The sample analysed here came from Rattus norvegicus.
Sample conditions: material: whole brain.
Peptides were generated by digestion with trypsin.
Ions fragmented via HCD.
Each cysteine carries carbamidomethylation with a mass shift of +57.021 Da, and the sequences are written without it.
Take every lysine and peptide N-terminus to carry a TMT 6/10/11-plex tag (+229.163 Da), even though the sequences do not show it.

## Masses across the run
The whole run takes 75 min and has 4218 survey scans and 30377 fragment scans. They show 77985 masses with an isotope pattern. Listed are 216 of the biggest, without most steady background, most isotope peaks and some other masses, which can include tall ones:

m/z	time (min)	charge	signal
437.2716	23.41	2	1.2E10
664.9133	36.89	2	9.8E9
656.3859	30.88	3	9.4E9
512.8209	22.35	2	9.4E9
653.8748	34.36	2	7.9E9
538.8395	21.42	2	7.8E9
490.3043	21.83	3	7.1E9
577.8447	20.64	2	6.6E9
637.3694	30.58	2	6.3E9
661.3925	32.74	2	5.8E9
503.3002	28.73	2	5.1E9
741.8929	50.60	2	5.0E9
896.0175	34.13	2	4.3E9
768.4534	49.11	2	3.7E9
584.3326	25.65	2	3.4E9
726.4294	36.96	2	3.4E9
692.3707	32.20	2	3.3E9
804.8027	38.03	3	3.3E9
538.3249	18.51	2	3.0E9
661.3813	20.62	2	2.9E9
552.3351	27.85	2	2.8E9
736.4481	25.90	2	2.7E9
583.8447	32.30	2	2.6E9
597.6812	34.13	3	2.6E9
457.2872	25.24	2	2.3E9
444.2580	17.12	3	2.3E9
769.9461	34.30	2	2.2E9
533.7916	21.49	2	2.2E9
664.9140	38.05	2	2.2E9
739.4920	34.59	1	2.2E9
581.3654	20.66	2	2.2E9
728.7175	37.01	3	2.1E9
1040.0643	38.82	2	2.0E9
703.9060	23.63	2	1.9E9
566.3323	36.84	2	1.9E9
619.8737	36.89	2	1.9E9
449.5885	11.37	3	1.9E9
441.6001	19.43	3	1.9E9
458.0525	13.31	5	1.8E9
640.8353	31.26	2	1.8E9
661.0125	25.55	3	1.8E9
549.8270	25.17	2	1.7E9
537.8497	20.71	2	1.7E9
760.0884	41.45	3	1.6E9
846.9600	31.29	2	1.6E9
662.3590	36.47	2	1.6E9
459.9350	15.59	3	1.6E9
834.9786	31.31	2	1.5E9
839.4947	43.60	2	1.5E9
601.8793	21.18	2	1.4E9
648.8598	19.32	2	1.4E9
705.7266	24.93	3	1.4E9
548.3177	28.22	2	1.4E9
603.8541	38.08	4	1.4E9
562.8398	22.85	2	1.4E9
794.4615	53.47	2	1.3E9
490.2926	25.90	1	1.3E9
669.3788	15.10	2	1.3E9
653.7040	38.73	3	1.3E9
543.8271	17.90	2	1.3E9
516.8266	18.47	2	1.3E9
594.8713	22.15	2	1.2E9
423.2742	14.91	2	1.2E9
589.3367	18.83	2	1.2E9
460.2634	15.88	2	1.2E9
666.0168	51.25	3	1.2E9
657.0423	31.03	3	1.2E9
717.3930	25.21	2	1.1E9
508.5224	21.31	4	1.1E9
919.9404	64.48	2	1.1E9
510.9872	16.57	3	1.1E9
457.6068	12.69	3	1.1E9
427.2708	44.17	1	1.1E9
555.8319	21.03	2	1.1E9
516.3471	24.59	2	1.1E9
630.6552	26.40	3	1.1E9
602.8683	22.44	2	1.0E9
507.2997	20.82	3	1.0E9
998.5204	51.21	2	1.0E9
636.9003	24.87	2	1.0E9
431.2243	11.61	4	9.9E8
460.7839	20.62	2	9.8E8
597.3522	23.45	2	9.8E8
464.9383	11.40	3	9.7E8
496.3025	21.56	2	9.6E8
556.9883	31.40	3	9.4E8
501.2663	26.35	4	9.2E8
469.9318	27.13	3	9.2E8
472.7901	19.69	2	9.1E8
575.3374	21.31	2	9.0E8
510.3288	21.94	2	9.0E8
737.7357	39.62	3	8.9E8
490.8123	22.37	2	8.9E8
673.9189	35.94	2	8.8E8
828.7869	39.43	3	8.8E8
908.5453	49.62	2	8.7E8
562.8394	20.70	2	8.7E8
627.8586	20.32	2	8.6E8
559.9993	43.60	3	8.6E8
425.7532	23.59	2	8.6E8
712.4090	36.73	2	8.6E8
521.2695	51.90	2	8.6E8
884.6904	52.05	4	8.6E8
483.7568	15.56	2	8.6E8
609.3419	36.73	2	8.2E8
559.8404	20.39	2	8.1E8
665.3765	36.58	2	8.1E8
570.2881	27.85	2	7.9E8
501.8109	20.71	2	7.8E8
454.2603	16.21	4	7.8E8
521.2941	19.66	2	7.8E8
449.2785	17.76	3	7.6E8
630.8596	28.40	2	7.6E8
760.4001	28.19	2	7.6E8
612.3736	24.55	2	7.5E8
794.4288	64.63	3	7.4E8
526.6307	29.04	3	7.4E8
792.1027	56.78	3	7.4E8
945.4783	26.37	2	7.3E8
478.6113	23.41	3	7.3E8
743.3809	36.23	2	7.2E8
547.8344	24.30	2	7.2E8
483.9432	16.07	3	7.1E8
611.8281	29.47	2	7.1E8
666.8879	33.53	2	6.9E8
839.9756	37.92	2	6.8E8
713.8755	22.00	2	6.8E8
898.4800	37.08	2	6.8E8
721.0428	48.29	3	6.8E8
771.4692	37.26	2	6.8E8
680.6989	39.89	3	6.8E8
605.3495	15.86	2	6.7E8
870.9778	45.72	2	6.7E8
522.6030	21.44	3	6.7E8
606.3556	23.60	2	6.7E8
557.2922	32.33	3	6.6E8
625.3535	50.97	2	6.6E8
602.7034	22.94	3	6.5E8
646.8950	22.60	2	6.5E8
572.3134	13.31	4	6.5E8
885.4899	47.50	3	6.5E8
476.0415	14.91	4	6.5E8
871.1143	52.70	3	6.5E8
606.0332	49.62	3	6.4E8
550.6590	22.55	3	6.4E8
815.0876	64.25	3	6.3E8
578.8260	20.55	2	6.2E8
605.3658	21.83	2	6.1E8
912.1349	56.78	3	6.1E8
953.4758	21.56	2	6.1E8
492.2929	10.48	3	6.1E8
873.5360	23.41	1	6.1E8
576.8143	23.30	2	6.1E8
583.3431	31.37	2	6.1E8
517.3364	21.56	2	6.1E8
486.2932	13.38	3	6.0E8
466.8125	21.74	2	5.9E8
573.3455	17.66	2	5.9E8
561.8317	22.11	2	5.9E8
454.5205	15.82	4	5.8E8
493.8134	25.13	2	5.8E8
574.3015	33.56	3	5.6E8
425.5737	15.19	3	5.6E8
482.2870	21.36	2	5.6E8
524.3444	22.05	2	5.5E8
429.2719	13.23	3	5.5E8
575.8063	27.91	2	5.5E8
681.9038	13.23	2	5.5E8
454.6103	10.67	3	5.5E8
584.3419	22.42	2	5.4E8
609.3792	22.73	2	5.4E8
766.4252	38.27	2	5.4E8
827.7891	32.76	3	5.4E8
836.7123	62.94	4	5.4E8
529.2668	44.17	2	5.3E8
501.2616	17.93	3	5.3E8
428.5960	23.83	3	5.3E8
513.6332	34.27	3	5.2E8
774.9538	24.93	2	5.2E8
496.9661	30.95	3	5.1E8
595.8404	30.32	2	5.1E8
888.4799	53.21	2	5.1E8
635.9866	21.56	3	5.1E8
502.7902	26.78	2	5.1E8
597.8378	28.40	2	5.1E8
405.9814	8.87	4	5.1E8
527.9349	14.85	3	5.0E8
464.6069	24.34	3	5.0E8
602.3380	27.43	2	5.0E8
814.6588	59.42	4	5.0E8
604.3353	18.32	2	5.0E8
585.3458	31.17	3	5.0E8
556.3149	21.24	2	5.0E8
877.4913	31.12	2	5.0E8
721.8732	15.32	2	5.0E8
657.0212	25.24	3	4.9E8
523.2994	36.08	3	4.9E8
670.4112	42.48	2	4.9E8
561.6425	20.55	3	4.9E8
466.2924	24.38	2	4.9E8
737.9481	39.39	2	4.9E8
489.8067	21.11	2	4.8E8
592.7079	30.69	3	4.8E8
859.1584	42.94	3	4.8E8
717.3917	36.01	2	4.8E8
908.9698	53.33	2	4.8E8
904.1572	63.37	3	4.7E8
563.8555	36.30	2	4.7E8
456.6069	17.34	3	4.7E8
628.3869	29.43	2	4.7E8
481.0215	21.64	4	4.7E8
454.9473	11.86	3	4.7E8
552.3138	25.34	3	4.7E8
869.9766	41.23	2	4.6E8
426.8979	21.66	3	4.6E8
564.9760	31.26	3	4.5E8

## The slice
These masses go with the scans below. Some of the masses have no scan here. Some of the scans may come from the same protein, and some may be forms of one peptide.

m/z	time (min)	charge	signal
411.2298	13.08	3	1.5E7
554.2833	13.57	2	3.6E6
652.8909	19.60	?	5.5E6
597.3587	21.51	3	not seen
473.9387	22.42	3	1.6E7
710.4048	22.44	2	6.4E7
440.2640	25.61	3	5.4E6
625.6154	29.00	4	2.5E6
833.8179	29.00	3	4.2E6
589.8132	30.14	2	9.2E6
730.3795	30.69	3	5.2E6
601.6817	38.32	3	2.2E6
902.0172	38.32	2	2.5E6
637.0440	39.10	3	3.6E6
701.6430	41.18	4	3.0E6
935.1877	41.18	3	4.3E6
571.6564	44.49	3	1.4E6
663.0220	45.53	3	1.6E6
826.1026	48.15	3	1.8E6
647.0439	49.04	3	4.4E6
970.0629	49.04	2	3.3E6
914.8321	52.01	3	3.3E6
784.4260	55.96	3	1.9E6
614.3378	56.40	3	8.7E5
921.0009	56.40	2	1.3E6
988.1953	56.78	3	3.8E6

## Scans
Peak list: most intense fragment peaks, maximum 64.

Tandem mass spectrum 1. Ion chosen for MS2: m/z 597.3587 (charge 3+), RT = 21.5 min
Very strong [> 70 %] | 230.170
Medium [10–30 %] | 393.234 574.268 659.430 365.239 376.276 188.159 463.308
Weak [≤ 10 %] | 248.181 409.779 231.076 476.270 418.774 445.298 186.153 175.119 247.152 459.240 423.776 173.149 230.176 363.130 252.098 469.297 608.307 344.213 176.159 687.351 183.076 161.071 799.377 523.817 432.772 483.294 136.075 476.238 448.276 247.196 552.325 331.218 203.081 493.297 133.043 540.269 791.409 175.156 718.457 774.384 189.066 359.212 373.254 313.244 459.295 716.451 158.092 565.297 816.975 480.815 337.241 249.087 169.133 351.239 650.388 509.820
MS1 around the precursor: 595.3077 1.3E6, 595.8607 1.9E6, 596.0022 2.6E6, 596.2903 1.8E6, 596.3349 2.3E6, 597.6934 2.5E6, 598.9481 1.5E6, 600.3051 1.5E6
Ions assigned:
- 376.276: y1 +K
- 463.308: y2 +S
- 659.430: y4 +PV
- 344.213: b1 +N
- 459.240: b2 +D
- 574.268: b3 +D
- 687.351: b4 +L
- 774.384: b5 +S
- 445.298: y2-H2O
- 230.170: whole tag
Possible identities:
1) NDDLSKPVSK	0.99
Protein: Sister chromatid cohesion protein PDS5 homolog A (Pds5a, A4L9P7)

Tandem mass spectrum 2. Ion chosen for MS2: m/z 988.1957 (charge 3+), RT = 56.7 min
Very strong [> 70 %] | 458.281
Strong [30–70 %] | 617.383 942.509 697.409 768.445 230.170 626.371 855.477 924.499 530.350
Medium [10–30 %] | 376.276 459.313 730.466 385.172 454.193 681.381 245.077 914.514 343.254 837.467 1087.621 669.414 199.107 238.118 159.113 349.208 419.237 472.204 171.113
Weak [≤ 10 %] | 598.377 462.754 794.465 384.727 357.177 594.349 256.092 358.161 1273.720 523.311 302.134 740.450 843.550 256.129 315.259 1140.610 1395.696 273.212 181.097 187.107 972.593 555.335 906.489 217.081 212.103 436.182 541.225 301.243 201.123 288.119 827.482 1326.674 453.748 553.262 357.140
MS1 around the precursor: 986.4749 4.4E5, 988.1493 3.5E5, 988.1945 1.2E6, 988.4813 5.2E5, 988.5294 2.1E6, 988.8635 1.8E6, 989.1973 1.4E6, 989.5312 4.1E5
Ions assigned:
- 376.276: y1 +K
- 523.311: y2 +M(+15.99)
- 594.349: y3 +A
- 681.381: y4 +S
- 794.465: y5 +I
- 343.254: b1 +L
- 458.281: b2 +D
- 555.335: b3 +P
- 626.371: b4 +A
- 697.409: b5 +A
- 768.445: b6 +A
- 855.477: b7 +S
- 942.509: b8 +S
- 1140.610: b10 +PT
- 1326.674: b12 +GE
- 459.313: y2-CH4SO
- 530.350: y3-CH4SO
- 617.383: y4-CH4SO
- 730.466: y5-CH4SO
- 843.550: y6-CH4SO
- 972.593: y7-CH4SO
- 1087.621: y8-CH4SO
- 1273.720: y10-CH4SO
- 837.467: b7-H2O
- 924.499: b8-H2O
- 1395.696: b13-H2O
- 315.259: a1
- 598.377: a4
- 669.414: a5
- 740.450: a6
- 827.482: a7
- 914.514: a8
- 159.113: internal-SV-CO
- 171.113: internal-PT-CO
- 181.097: internal-PT-H2O
- 187.107: internal-SV
- 199.107: internal-PT
- 201.123: internal-IS
- 217.081: internal-ES
- 238.118: internal-PTG-H2O
- 245.077: internal-DE
- 256.129: internal-PTG
- 288.119: internal-TGE
- 302.134: internal-SVD
- 358.161: internal-DEL
- 385.172: internal-PTGE
- 472.204: internal-PTGES
- 230.170: whole tag
Possible identities:
1) LDPAAASSPTGESVISVDELISAM(+15.99)K	0.99
Protein: Mitochondrial proton/calcium exchanger protein (Letm1, Q5XIN6)

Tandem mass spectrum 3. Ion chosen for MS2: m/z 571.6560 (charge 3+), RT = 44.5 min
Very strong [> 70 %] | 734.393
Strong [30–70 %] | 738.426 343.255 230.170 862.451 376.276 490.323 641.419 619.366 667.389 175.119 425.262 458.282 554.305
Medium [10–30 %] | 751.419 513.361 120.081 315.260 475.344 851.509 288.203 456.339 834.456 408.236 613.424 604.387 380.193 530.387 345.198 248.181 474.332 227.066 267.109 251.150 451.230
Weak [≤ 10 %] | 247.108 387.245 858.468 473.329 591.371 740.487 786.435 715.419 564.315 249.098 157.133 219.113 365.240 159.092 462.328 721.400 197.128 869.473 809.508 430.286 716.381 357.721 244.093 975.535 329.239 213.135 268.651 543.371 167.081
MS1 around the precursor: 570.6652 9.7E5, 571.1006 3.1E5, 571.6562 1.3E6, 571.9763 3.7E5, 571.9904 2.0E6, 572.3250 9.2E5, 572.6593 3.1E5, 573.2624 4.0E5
Ions assigned:
- 175.119: y1 +R
- 288.203: y2 +L
- 425.262: y3 +H
- 213.135: y3++
- 554.305: y4 +E
- 667.389: y5 +L
- 738.426: y6 +A
- 851.509: y7 +L
- 343.255: b1 +L
- 490.323: b2 +F
- 619.366: b3 +E
- 734.393: b4 +D
- 862.451: b5 +Q
- 975.535: b6 +L
- 408.236: y3-NH3
- 268.651: y4-H2O++
- 721.400: y6-NH3
- 716.381: b4-H2O
- 315.260: a1
- 462.328: a2
- 591.371: a3
- 834.456: a5
- 244.093: internal-DQ
- 249.098: internal-EH-H2O
- 251.150: internal-HL
- 267.109: internal-EH
- 380.193: internal-LEH
- 451.230: internal-ALEH
- 120.081: imm(F)
- 230.170: whole tag
Possible identities:
1) LFEDQLALEHLR	0.99
Protein: LETM1 domain-containing protein LETM2, mitochondrial (Letm2, Q5PQQ5)

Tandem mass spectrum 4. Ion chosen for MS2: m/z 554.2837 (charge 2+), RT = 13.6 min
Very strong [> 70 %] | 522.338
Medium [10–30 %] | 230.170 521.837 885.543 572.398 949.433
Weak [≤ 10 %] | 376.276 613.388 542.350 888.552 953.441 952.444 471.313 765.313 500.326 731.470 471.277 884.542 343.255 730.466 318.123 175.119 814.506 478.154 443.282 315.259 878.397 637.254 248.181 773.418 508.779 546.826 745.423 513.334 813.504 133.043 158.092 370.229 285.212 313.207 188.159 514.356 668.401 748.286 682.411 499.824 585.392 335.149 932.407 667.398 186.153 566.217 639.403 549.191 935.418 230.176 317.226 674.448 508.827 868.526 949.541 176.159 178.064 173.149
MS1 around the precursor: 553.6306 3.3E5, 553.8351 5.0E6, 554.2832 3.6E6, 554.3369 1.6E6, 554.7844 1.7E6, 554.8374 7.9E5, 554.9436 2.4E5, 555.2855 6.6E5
Ions assigned:
- 175.119: y1 +R
- 335.149: y2 +C
- 566.217: y4 +AC
- 637.254: y5 +A
- 765.313: y6 +Q
- 343.255: b1 +L
- 471.313: b2 +Q
- 542.350: b3 +A
- 613.388: b4 +A
- 773.418: b5 +C
- 158.092: y1-NH3
- 318.123: y2-NH3
- 478.154: y3-NH3
- 549.191: y4-NH3
- 748.286: y6-NH3
- 315.259: a1
- 514.356: a3
- 585.392: a4
- 745.423: a5
- 133.043: imm(C(cam))
- 230.170: whole tag
Possible identities:
1) LQAACCR	0.99
Protein: von Willebrand factor A domain containing 5B2 (Vwa5b2, D4A7U5)

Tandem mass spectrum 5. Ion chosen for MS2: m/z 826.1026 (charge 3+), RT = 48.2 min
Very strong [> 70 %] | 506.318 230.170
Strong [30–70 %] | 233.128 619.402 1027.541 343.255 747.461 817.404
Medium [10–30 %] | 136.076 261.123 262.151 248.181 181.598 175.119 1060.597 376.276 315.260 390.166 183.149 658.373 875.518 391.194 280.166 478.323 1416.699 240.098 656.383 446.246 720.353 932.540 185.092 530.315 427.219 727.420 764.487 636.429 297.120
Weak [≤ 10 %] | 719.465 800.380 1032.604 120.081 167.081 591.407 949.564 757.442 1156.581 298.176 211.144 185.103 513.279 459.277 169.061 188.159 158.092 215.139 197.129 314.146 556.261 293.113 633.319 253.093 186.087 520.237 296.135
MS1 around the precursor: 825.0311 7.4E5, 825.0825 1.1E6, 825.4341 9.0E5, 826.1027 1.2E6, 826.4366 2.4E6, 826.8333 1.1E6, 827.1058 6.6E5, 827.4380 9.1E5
Ions assigned:
- 175.119: y1 +R
- 262.151: y2 +S
- 391.194: y3 +E
- 520.237: y4 +E
- 633.319: y5 +L
- 720.353: y6 +S
- 817.404: y7 +P
- 1027.541: y9 +PL
- 1156.581: y10 +E
- 1416.699: y12 +PY
- 343.255: b1 +L
- 506.318: b2 +Y
- 619.402: b3 +L
- 747.461: b4 +Q
- 875.518: b5 +Q
- 932.540: b6 +G
- 1060.597: b7 +Q
- 158.092: y1-NH3
- 800.380: y7-NH3
- 315.260: a1
- 478.323: a2
- 591.407: a3
- 719.465: a4
- 1032.604: a7
- 167.081: internal-PS-H2O
- 183.149: internal-PL-CO
- 185.092: internal-PS
- 186.087: internal-QG
- 211.144: internal-PL
- 233.128: internal-PY-CO
- 261.123: internal-PY
- 280.166: internal-LPS-H2O
- 293.113: internal-YE
- 298.176: internal-LPS
- 314.146: internal-QQG
- 390.166: internal-PYE
- 427.219: internal-PSLE
- 556.261: internal-PSLEE
- 136.076: imm(Y)
- 230.170: whole tag
Possible identities:
1) LYLQQGQPYEPLPSLEESR	0.99
Protein: Nicotinate phosphoribosyltransferase (Naprt, Q6XQN1)

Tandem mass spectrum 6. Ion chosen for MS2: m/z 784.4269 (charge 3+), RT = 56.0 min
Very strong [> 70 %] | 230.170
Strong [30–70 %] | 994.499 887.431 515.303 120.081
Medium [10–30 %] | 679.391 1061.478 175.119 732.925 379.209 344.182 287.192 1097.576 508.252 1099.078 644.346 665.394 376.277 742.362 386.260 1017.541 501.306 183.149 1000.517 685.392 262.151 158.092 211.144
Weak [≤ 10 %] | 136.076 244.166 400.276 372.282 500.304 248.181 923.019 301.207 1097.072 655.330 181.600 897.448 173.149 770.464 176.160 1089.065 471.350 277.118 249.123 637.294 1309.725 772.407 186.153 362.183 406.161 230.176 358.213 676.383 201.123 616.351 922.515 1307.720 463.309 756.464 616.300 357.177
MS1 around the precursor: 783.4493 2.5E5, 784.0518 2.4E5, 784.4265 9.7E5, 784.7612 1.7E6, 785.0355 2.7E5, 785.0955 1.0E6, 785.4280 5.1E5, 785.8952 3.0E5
Ions assigned:
- 175.119: y1 +R
- 379.209: y3 +FG
- 508.252: y4 +E
- 637.294: y5 +E
- 897.448: y7 +LF
- 994.499: y8 +P
- 676.383: y9++ +K
- 732.925: y10++ +L
- 287.192: b1 +G
- 400.276: b2 +L
- 515.303: b3 +D
- 644.346: b4 +E
- 772.407: b5 +Q
- 887.431: b6 +D
- 1000.517: b7 +L
- 679.391: b8++ +K
- 922.515: b12++
- 158.092: y1-NH3
- 362.183: y3-NH3
- 372.282: a2
- 616.351: a4
- 183.149: internal-PL-CO
- 211.144: internal-PL
- 249.123: internal-FE-CO
- 277.118: internal-FE
- 357.177: internal-QDL
- 358.213: internal-PLF
- 406.161: internal-FEE
- 471.350: internal-LK
- 616.300: internal-PLFEE
- 120.081: imm(F)
- 230.170: whole tag
- 923.019: b12++ 13C
Possible identities:
1) GLDEQDLKPLFEEFGR	0.99
Protein: CUGBP, Elav-like family member 6 (Celf6, A0A8I6GE07)

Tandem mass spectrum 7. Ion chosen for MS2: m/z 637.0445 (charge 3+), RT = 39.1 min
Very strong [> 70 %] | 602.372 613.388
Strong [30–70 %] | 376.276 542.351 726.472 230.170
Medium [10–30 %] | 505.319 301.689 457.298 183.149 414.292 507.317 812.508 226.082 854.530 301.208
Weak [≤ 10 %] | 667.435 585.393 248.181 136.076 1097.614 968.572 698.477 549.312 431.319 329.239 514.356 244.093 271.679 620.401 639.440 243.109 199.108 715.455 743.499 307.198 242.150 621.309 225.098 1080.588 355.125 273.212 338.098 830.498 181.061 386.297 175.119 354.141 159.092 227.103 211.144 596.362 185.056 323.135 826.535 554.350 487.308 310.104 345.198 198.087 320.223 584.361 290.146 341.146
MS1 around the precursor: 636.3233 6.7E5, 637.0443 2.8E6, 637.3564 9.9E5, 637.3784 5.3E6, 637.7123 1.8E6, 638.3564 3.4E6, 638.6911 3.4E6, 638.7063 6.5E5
Ions assigned:
- 376.276: y1 +K
- 505.319: y2 +E
- 602.372: y3 +P
- 301.689: y3++
- 715.455: y4 +I
- 812.508: y5 +P
- 301.208: b1 +A
- 414.292: b2 +L
- 542.351: b3 +Q
- 613.388: b4 +A
- 726.472: b5 +L
- 854.530: b6 +Q
- 968.572: b7 +N
- 1097.614: b8 +E
- 487.308: y2-H2O
- 584.361: y3-H2O
- 596.362: b4-NH3
- 1080.588: b8-NH3
- 273.212: a1
- 386.297: a2
- 514.356: a3
- 585.393: a4
- 698.477: a5
- 826.535: a6
- 183.149: internal-PI-CO
- 199.108: internal-EP-CO
- 211.144: internal-PI
- 226.082: internal-NE-H2O
- 227.103: internal-EP
- 242.150: internal-LQ
- 243.109: internal-QN
- 244.093: internal-NE
- 323.135: internal-NEP-H2O
- 341.146: internal-NEP
- 230.170: whole tag
Possible identities:
1) ALQALQNEPIPEK	0.99
Protein: Double-stranded RNA-binding protein Staufen homolog 2 (Stau2, Q68SB1)

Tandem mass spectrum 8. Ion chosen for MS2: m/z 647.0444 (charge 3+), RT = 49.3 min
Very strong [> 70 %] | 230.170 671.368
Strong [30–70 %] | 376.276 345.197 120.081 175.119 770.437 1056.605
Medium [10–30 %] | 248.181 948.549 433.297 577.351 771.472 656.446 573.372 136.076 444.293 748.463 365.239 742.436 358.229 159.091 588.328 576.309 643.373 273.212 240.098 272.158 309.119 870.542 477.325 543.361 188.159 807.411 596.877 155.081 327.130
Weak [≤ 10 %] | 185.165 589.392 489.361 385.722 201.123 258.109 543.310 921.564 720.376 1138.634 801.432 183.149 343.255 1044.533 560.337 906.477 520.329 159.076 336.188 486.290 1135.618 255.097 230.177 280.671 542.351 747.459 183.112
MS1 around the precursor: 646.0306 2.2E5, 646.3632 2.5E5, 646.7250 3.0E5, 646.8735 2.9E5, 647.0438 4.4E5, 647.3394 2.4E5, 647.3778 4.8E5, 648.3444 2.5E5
Ions assigned:
- 175.119: y1 +R
- 444.293: y4 +GIV
- 543.361: y5 +V
- 656.446: y6 +L
- 771.472: y7 +D
- 870.542: y8 +V
- 1056.605: y10 +GE
- 358.229: b1 +Q
- 486.290: b2 +Q
- 543.310: b3 +G
- 671.368: b4 +Q
- 770.437: b5 +V
- 643.373: a4
- 742.436: a5
- 230.170: whole tag
Possible identities:
1) QQGQVLGEVDLVGIVR	0.99
Protein: Surfeit locus protein 1 (Surf4, A0A8L2UMZ7)

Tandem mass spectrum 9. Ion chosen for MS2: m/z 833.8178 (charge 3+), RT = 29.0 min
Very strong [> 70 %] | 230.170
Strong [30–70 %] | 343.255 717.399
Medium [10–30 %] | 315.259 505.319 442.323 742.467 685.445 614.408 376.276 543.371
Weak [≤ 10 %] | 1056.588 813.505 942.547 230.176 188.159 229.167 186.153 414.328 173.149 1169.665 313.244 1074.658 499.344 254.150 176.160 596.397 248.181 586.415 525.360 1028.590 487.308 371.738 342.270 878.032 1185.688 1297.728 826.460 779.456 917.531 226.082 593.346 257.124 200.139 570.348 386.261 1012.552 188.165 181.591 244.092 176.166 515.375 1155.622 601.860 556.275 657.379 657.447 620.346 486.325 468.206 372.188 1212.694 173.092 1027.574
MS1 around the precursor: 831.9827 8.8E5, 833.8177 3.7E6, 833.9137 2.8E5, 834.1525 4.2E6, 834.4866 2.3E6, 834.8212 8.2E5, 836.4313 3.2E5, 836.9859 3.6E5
Ions assigned:
- 376.276: y1 +K
- 505.319: y2 +E
- 620.346: y3 +D
- 717.399: y4 +P
- 1074.658: y5 +K
- 601.860: y6++ +Q
- 779.456: y9++ +NIQ
- 343.255: b1 +I
- 442.323: b2 +V
- 543.371: b3 +T
- 614.408: b4 +A
- 685.445: b5 +A
- 742.467: b6 +G
- 813.505: b7 +A
- 942.547: b8 +E
- 1056.588: b9 +N
- 1169.665: b10 +I
- 1297.728: b11 +Q
- 487.308: y2-H2O
- 1185.688: y6-NH3
- 593.346: y6-NH3++
- 657.379: y7-NH3++
- 525.360: b3-H2O
- 596.397: b4-H2O
- 315.259: a1
- 414.328: a2
- 515.375: a3
- 586.415: a4
- 657.447: a5
- 1028.590: a9
- 173.092: internal-TA
- 226.082: internal-EN-H2O
- 244.092: internal-EN
- 257.124: internal-QQ
- 486.325: internal-QK
- 570.348: internal-KPD
- 230.170: whole tag
Possible identities:
1) IVTAAGAENIQQKPDEK	0.99
Protein: Sister chromatid cohesion protein PDS5 homolog A (Pds5a, A4L9P7)

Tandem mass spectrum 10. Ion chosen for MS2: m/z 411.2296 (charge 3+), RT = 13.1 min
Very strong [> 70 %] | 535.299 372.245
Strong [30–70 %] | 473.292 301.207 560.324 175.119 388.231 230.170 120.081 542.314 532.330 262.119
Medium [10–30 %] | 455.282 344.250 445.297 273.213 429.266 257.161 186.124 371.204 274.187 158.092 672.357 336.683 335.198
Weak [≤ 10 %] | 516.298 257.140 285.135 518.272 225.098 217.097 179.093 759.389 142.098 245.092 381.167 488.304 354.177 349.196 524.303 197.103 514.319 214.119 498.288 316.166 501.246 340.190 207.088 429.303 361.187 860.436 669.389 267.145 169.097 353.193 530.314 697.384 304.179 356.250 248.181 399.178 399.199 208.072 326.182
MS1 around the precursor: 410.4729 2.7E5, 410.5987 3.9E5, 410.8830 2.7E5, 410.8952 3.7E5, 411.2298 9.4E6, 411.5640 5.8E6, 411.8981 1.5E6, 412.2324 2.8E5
Ions assigned:
- 175.119: y1 +R
- 274.187: y2 +V
- 388.231: y3 +N
- 535.299: y4 +F
- 672.357: y5 +H
- 336.683: y5++
- 759.389: y6 +S
- 860.436: y7 +T
- 301.207: b1 +A
- 372.245: b2 +A
- 473.292: b3 +T
- 560.324: b4 +S
- 697.384: b5 +H
- 349.196: b5++
- 158.092: y1-NH3
- 257.161: y2-NH3
- 371.204: y3-NH3
- 518.272: y4-NH3
- 455.282: b3-H2O
- 542.314: b4-H2O
- 340.190: b5-H2O++
- 273.213: a1
- 344.250: a2
- 445.297: a3
- 532.330: a4
- 669.389: a5
- 186.124: internal-NV-CO
- 197.103: internal-SH-CO
- 207.088: internal-SH-H2O
- 214.119: internal-NV
- 225.098: internal-SH
- 257.140: internal-HF-CO
- 262.119: internal-FN
- 285.135: internal-HF
- 361.187: internal-FNV
- 399.178: internal-HFN
- 120.081: imm(F)
- 230.170: whole tag
Possible identities:
1) AATSHFNVR	0.99
Protein: N-acetylgalactosamine kinase (Galk2, Q5XIG6)

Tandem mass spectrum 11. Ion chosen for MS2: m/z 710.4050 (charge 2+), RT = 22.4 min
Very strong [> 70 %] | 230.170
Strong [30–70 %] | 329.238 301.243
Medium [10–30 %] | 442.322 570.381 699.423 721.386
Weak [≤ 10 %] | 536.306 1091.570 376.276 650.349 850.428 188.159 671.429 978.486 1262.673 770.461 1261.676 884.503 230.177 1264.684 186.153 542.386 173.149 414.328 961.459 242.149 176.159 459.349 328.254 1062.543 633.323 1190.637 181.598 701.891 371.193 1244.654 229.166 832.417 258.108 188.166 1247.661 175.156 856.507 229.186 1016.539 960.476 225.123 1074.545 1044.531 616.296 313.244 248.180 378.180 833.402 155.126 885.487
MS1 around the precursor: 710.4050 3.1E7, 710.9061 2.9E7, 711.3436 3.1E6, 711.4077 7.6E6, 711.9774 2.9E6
Ions assigned:
- 376.276: y1 +K
- 536.306: y2 +C
- 650.349: y3 +N
- 721.386: y4 +A
- 850.428: y5 +E
- 978.486: y6 +Q
- 1091.570: y7 +L
- 329.238: b1 +V
- 442.322: b2 +L
- 570.381: b3 +Q
- 699.423: b4 +E
- 770.461: b5 +A
- 884.503: b6 +N
- 1044.531: b7 +C
- 633.323: y3-NH3
- 832.417: y5-H2O
- 833.402: y5-NH3
- 960.476: y6-H2O
- 961.459: y6-NH3
- 1074.545: y7-NH3
- 301.243: a1
- 414.328: a2
- 542.386: a3
- 671.429: a4
- 856.507: a6
- 1016.539: a7
- 701.891: parent-NH3++
- 242.149: internal-LQ
- 258.108: internal-QE
- 371.193: internal-LQE
- 230.170: whole tag
Possible identities:
1) VLQEANCK	0.99
Protein: Coronin (Coro2b, F1LMV9)

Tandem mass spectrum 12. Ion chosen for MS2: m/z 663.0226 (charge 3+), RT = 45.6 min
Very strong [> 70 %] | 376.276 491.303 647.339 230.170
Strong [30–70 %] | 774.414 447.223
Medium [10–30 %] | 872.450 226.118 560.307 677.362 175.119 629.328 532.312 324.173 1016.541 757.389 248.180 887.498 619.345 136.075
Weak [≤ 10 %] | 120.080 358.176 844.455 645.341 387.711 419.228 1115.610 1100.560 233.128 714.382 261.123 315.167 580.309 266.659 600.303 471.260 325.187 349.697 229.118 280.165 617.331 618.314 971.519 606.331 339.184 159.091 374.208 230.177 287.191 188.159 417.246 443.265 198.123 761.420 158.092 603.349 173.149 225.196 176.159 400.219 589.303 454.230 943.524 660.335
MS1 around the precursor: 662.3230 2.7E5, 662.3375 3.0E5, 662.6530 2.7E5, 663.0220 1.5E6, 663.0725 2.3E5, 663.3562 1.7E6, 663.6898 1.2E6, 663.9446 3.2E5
Ions assigned:
- 175.119: y1 +R
- 417.246: y3 +LE
- 580.309: y4 +Y
- 677.362: y5 +P
- 339.184: y5++
- 774.414: y6 +P
- 387.711: y6++
- 887.498: y7 +L
- 1016.541: y8 +E
- 1115.610: y9 +V
- 714.382: y12++ +SPQ
- 287.191: b1 +G
- 447.223: b2 +C
- 560.307: b3 +I
- 647.339: b4 +S
- 872.450: b6 +PQ
- 971.519: b7 +V
- 1100.560: b8 +E
- 158.092: y1-NH3
- 400.219: y3-NH3
- 660.335: y5-NH3
- 757.389: y6-NH3
- 629.328: b4-H2O
- 419.228: a2
- 532.312: a3
- 619.345: a4
- 844.455: a6
- 943.524: a7
- 198.123: internal-PQ-CO
- 226.118: internal-PQ
- 229.118: internal-VE
- 233.128: internal-PY-CO
- 261.123: internal-PY
- 325.187: internal-PQV
- 358.176: internal-PPY
- 374.208: internal-PYL
- 454.230: internal-PQVE
- 471.260: internal-LPPY
- 600.303: internal-PPYLE
- 136.075: imm(Y)
- 230.170: whole tag
Possible identities:
1) GCISPQVELPPYLER	0.99
Protein: WD and tetratricopeptide repeats protein 1 (Wdtc1, A6ISW4)

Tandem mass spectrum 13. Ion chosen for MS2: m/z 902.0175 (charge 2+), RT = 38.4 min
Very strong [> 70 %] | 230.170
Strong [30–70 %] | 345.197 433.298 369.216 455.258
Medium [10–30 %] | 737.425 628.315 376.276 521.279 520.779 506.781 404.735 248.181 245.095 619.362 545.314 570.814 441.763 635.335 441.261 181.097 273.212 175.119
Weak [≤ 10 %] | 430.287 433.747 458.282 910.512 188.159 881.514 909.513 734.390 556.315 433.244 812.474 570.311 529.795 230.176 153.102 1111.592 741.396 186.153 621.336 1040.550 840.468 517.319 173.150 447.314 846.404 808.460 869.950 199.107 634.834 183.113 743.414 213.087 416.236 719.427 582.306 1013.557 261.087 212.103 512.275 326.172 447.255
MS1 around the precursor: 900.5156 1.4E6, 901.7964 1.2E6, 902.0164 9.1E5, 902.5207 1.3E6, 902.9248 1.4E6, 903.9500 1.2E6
Ions assigned:
- 376.276: y1 +K
- 447.314: y2 +A
- 719.427: y5 +NSA
- 345.197: b1 +D
- 458.282: b2 +L
- 545.314: b3 +S
- 743.414: b5 +PT
- 430.287: a2
- 517.319: a3
- 230.170: whole tag
Possible identities:
1) DLSPTLLDNSAAK	0.90
Protein: CTTNBP2 N-terminal like (Cttnbp2nl, A0ABK0LXY2)

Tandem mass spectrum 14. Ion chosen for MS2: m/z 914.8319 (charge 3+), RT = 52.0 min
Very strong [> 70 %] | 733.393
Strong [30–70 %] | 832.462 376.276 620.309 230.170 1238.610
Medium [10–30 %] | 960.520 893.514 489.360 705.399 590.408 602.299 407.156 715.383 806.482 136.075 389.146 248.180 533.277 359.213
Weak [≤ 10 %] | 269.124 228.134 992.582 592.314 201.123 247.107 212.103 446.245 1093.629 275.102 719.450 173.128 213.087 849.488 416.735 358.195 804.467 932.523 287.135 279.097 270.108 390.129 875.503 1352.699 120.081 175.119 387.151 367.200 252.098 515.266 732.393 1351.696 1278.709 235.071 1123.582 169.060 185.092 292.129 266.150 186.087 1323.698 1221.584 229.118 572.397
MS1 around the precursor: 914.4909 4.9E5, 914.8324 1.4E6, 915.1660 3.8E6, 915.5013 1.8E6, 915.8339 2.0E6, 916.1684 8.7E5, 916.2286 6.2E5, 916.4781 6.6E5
Ions assigned:
- 376.276: y1 +K
- 489.360: y2 +I
- 590.408: y3 +T
- 719.450: y4 +E
- 806.482: y5 +S
- 893.514: y6 +S
- 992.582: y7 +V
- 1093.629: y8 +T
- 1278.709: y10 +GQ
- 359.213: b1 +E
- 446.245: b2 +S
- 533.277: b3 +S
- 620.309: b4 +S
- 733.393: b5 +L
- 832.462: b6 +V
- 960.520: b7 +Q
- 1123.582: b8 +Y
- 1238.610: b9 +D
- 1351.696: b10 +L
- 572.397: y3-H2O
- 875.503: y6-H2O
- 515.266: b3-H2O
- 602.299: b4-H2O
- 715.383: b5-H2O
- 1221.584: b9-NH3
- 592.314: a4
- 705.399: a5
- 804.467: a6
- 932.523: a7
- 1323.698: a10
- 173.128: internal-SL-CO
- 186.087: internal-GQ
- 201.123: internal-SL
- 228.134: internal-VQ
- 229.118: internal-DL
- 269.124: internal-GQT-H2O
- 279.097: internal-YD
- 287.135: internal-GQT
- 292.129: internal-QY
- 407.156: internal-QYD
- 136.075: imm(Y)
- 230.170: whole tag
- 1352.699: b10 13C
Possible identities:
1) ESSSLVQYDLIGQTVSSETIK	0.99
Protein: Gamma-aminobutyric acid receptor subunit alpha-4 (Gabra4, P28471)

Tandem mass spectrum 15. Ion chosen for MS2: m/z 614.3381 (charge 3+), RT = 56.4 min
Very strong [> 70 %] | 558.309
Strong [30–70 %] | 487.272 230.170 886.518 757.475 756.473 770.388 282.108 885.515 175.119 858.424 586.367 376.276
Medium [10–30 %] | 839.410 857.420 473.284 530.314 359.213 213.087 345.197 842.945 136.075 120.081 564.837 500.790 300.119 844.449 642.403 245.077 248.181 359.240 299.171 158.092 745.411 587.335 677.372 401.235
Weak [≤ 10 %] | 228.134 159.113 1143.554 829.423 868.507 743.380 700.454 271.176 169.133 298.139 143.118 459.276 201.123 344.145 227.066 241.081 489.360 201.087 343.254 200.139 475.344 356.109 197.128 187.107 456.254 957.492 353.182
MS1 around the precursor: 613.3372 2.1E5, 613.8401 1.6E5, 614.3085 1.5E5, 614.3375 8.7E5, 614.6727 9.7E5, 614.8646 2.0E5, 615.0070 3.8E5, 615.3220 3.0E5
Ions assigned:
- 175.119: y1 +R
- 359.240: y3 +AL
- 473.284: y4 +N
- 586.367: y5 +L
- 756.473: y7 +GL
- 885.515: y8 +E
- 359.213: b1 +E
- 487.272: b2 +Q
- 558.309: b3 +A
- 770.388: b5 +PD
- 857.420: b6 +S
- 158.092: y1-NH3
- 271.176: y2-NH3
- 456.254: y4-NH3
- 839.410: b6-H2O
- 459.276: a2
- 530.314: a3
- 829.423: a6
- 159.113: internal-SV-CO
- 187.107: internal-SV
- 200.139: internal-LN-CO
- 213.087: internal-PD
- 228.134: internal-LN
- 282.108: internal-PDS-H2O
- 299.171: internal-LNA
- 300.119: internal-PDS
- 230.170: whole tag
Possible identities:
1) EQAPDSVEGLLNALR	0.99
Protein: CYFIP related Rac1 interactor A (Cyria, A6HAQ2)

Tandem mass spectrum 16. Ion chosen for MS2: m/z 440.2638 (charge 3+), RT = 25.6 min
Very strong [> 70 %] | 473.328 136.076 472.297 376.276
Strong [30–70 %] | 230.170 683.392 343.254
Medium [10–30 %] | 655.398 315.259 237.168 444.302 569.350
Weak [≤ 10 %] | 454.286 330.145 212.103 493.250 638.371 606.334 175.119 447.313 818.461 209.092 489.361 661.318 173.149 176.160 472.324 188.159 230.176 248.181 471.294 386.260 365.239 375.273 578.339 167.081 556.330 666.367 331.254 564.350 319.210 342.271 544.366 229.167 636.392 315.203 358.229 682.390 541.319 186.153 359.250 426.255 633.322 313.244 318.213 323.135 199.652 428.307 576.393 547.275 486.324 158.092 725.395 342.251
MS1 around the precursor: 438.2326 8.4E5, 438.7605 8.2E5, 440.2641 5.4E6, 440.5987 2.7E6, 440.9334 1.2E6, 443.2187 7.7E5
Ions assigned:
- 376.276: y1 +K
- 473.328: y2 +P
- 237.168: y2++
- 636.392: y3 +Y
- 343.254: b1 +I
- 472.297: b2 +E
- 569.350: b3 +P
- 683.392: b4 +N
- 359.250: y1-NH3
- 454.286: b2-H2O
- 666.367: b4-NH3
- 315.259: a1
- 444.302: a2
- 655.398: a4
- 212.103: internal-PN
- 136.076: imm(Y)
- 230.170: whole tag
Possible identities:
1) IEPNYPK	0.95
Protein: Coronin (Coro2b, F1LMV9)

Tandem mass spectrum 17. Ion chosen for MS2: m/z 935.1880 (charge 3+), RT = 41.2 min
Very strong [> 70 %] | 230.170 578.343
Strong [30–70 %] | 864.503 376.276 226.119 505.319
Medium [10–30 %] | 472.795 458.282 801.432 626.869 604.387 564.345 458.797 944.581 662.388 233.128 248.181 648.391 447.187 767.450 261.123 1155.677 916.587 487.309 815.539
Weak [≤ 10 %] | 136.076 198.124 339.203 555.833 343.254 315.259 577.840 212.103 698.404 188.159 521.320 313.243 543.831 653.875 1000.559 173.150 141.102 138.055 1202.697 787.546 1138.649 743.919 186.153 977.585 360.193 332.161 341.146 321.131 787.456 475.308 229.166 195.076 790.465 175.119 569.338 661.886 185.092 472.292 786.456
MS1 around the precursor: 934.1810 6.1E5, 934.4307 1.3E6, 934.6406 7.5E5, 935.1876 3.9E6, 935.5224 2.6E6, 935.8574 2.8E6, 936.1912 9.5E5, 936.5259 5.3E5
Ions assigned:
- 376.276: y1 +K
- 505.319: y2 +E
- 604.387: y3 +V
- 767.450: y4 +Y
- 864.503: y5 +P
- 977.585: y6 +L
- 1202.697: y8 +PQ
- 343.254: b1 +L
- 458.282: b2 +D
- 815.539: b3 +K
- 944.581: b4 +E
- 472.795: b4++
- 521.320: b5++ +P
- 1155.677: b6 +N
- 578.343: b6++
- 626.869: b7++ +P
- 662.388: b8++ +A
- 743.919: b9++ +Y
- 801.432: b10++ +D
- 487.309: y2-H2O
- 1138.649: b6-NH3
- 569.338: b6-H2O++
- 653.875: b8-NH3++
- 315.259: a1
- 787.546: a3
- 916.587: a4
- 198.124: internal-PQ-CO
- 212.103: internal-PN
- 226.119: internal-PQ
- 233.128: internal-PY-CO
- 261.123: internal-PY
- 332.161: internal-PAY
- 339.203: internal-PQL
- 341.146: internal-EPN
- 360.193: internal-PYV
- 447.187: internal-PAYD
- 698.404: internal-KEPN
- 136.076: imm(Y)
- 230.170: whole tag
Possible identities:
1) LDKEPNPAYDPQLPYVEK	0.99
Protein: Tight junction protein ZO-1 (Tjp1, A0A0G2K2P5)

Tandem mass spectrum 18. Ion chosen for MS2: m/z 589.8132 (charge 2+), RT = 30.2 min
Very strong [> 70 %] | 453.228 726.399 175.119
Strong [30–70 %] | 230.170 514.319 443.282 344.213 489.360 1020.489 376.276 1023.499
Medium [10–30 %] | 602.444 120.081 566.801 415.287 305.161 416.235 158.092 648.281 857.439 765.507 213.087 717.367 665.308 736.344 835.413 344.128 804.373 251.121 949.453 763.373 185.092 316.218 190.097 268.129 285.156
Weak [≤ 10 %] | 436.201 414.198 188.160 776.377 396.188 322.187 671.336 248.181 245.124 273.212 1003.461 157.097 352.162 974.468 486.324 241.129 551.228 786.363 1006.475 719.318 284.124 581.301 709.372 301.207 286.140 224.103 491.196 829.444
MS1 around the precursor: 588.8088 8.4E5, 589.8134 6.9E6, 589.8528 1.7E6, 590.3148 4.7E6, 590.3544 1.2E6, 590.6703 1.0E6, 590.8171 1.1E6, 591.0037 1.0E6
Ions assigned:
- 175.119: y1 +R
- 322.187: y2 +F
- 453.228: y3 +M
- 665.308: y5 +PD
- 736.344: y6 +A
- 835.413: y7 +V
- 344.213: b1 +N
- 443.282: b2 +V
- 514.319: b3 +A
- 726.399: b5 +PD
- 857.439: b6 +M
- 158.092: y1-NH3
- 305.161: y2-NH3
- 436.201: y3-NH3
- 551.228: y4-NH3
- 648.281: y5-NH3
- 719.318: y6-NH3
- 709.372: b5-NH3
- 316.218: a1
- 415.287: a2
- 486.324: a3
- 829.444: a6
- 581.301: parent-NH3++
- 185.092: internal-PD-CO
- 213.087: internal-PD
- 284.124: internal-APD
- 344.128: internal-PDM
- 491.196: internal-PDMF
- 120.081: imm(F)
- 230.170: whole tag
Possible identities:
1) NVAPDMFR	0.99
Protein: Peptidylglycine alpha-amidating monooxygenase (Pam, P14925)

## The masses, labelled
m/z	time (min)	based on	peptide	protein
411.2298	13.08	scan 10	AATSHFNVR	Galk2
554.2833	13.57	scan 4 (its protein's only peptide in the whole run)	LQAACCR	Vwa5b2 (rests on one peptide)
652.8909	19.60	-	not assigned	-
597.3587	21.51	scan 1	NDDLSKPVSK	Pds5a
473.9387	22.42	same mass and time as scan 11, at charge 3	VLQEANCK	Coro2b
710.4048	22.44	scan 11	VLQEANCK	Coro2b
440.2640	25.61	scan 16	IEPNYPK	Coro2b
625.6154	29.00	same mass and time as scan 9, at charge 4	IVTAAGAENIQQKPDEK	Pds5a
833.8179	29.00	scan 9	IVTAAGAENIQQKPDEK	Pds5a
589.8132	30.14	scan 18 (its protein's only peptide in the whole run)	NVAPDMFR	Pam (rests on one peptide)
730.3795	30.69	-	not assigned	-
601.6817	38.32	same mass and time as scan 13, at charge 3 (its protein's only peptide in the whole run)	DLSPTLLDNSAAK	Cttnbp2nl (rests on one peptide)
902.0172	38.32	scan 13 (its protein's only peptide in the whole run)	DLSPTLLDNSAAK	Cttnbp2nl (rests on one peptide)
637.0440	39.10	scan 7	ALQALQNEPIPEK	Stau2
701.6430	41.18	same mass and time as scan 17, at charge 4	LDKEPNPAYDPQLPYVEK	Tjp1
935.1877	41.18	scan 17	LDKEPNPAYDPQLPYVEK	Tjp1
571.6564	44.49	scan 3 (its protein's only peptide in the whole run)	LFEDQLALEHLR	Letm2 (rests on one peptide)
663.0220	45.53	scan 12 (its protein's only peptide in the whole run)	GCISPQVELPPYLER	Wdtc1 (rests on one peptide)
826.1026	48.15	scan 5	LYLQQGQPYEPLPSLEESR	Naprt
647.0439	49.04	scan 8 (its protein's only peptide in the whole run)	QQGQVLGEVDLVGIVR	Surf4 (rests on one peptide)
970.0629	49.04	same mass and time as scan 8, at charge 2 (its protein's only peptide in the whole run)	QQGQVLGEVDLVGIVR	Surf4 (rests on one peptide)
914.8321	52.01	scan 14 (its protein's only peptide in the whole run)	ESSSLVQYDLIGQTVSSETIK	Gabra4 (rests on one peptide)
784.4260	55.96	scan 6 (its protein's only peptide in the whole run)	GLDEQDLKPLFEEFGR	Celf6 (rests on one peptide)
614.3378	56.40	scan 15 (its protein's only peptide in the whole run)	EQAPDSVEGLLNALR	Cyria (rests on one peptide)
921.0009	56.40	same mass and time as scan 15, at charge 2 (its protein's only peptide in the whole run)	EQAPDSVEGLLNALR	Cyria (rests on one peptide)
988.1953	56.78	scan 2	LDPAAASSPTGESVISVDELISAM(+15.99)K	Letm1

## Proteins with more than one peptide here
- Scans 1 and 9: 2 peptides of Sister chromatid cohesion protein PDS5 homolog A (Pds5a, A4L9P7). These scans cover residues 1239-1255 and 1284-1293 of its 1333 residues.
- Scans 11 and 16: 2 peptides of Coronin (Coro2b, F1LMV9). These scans cover residues 76-82 and 214-221 of its 480 residues.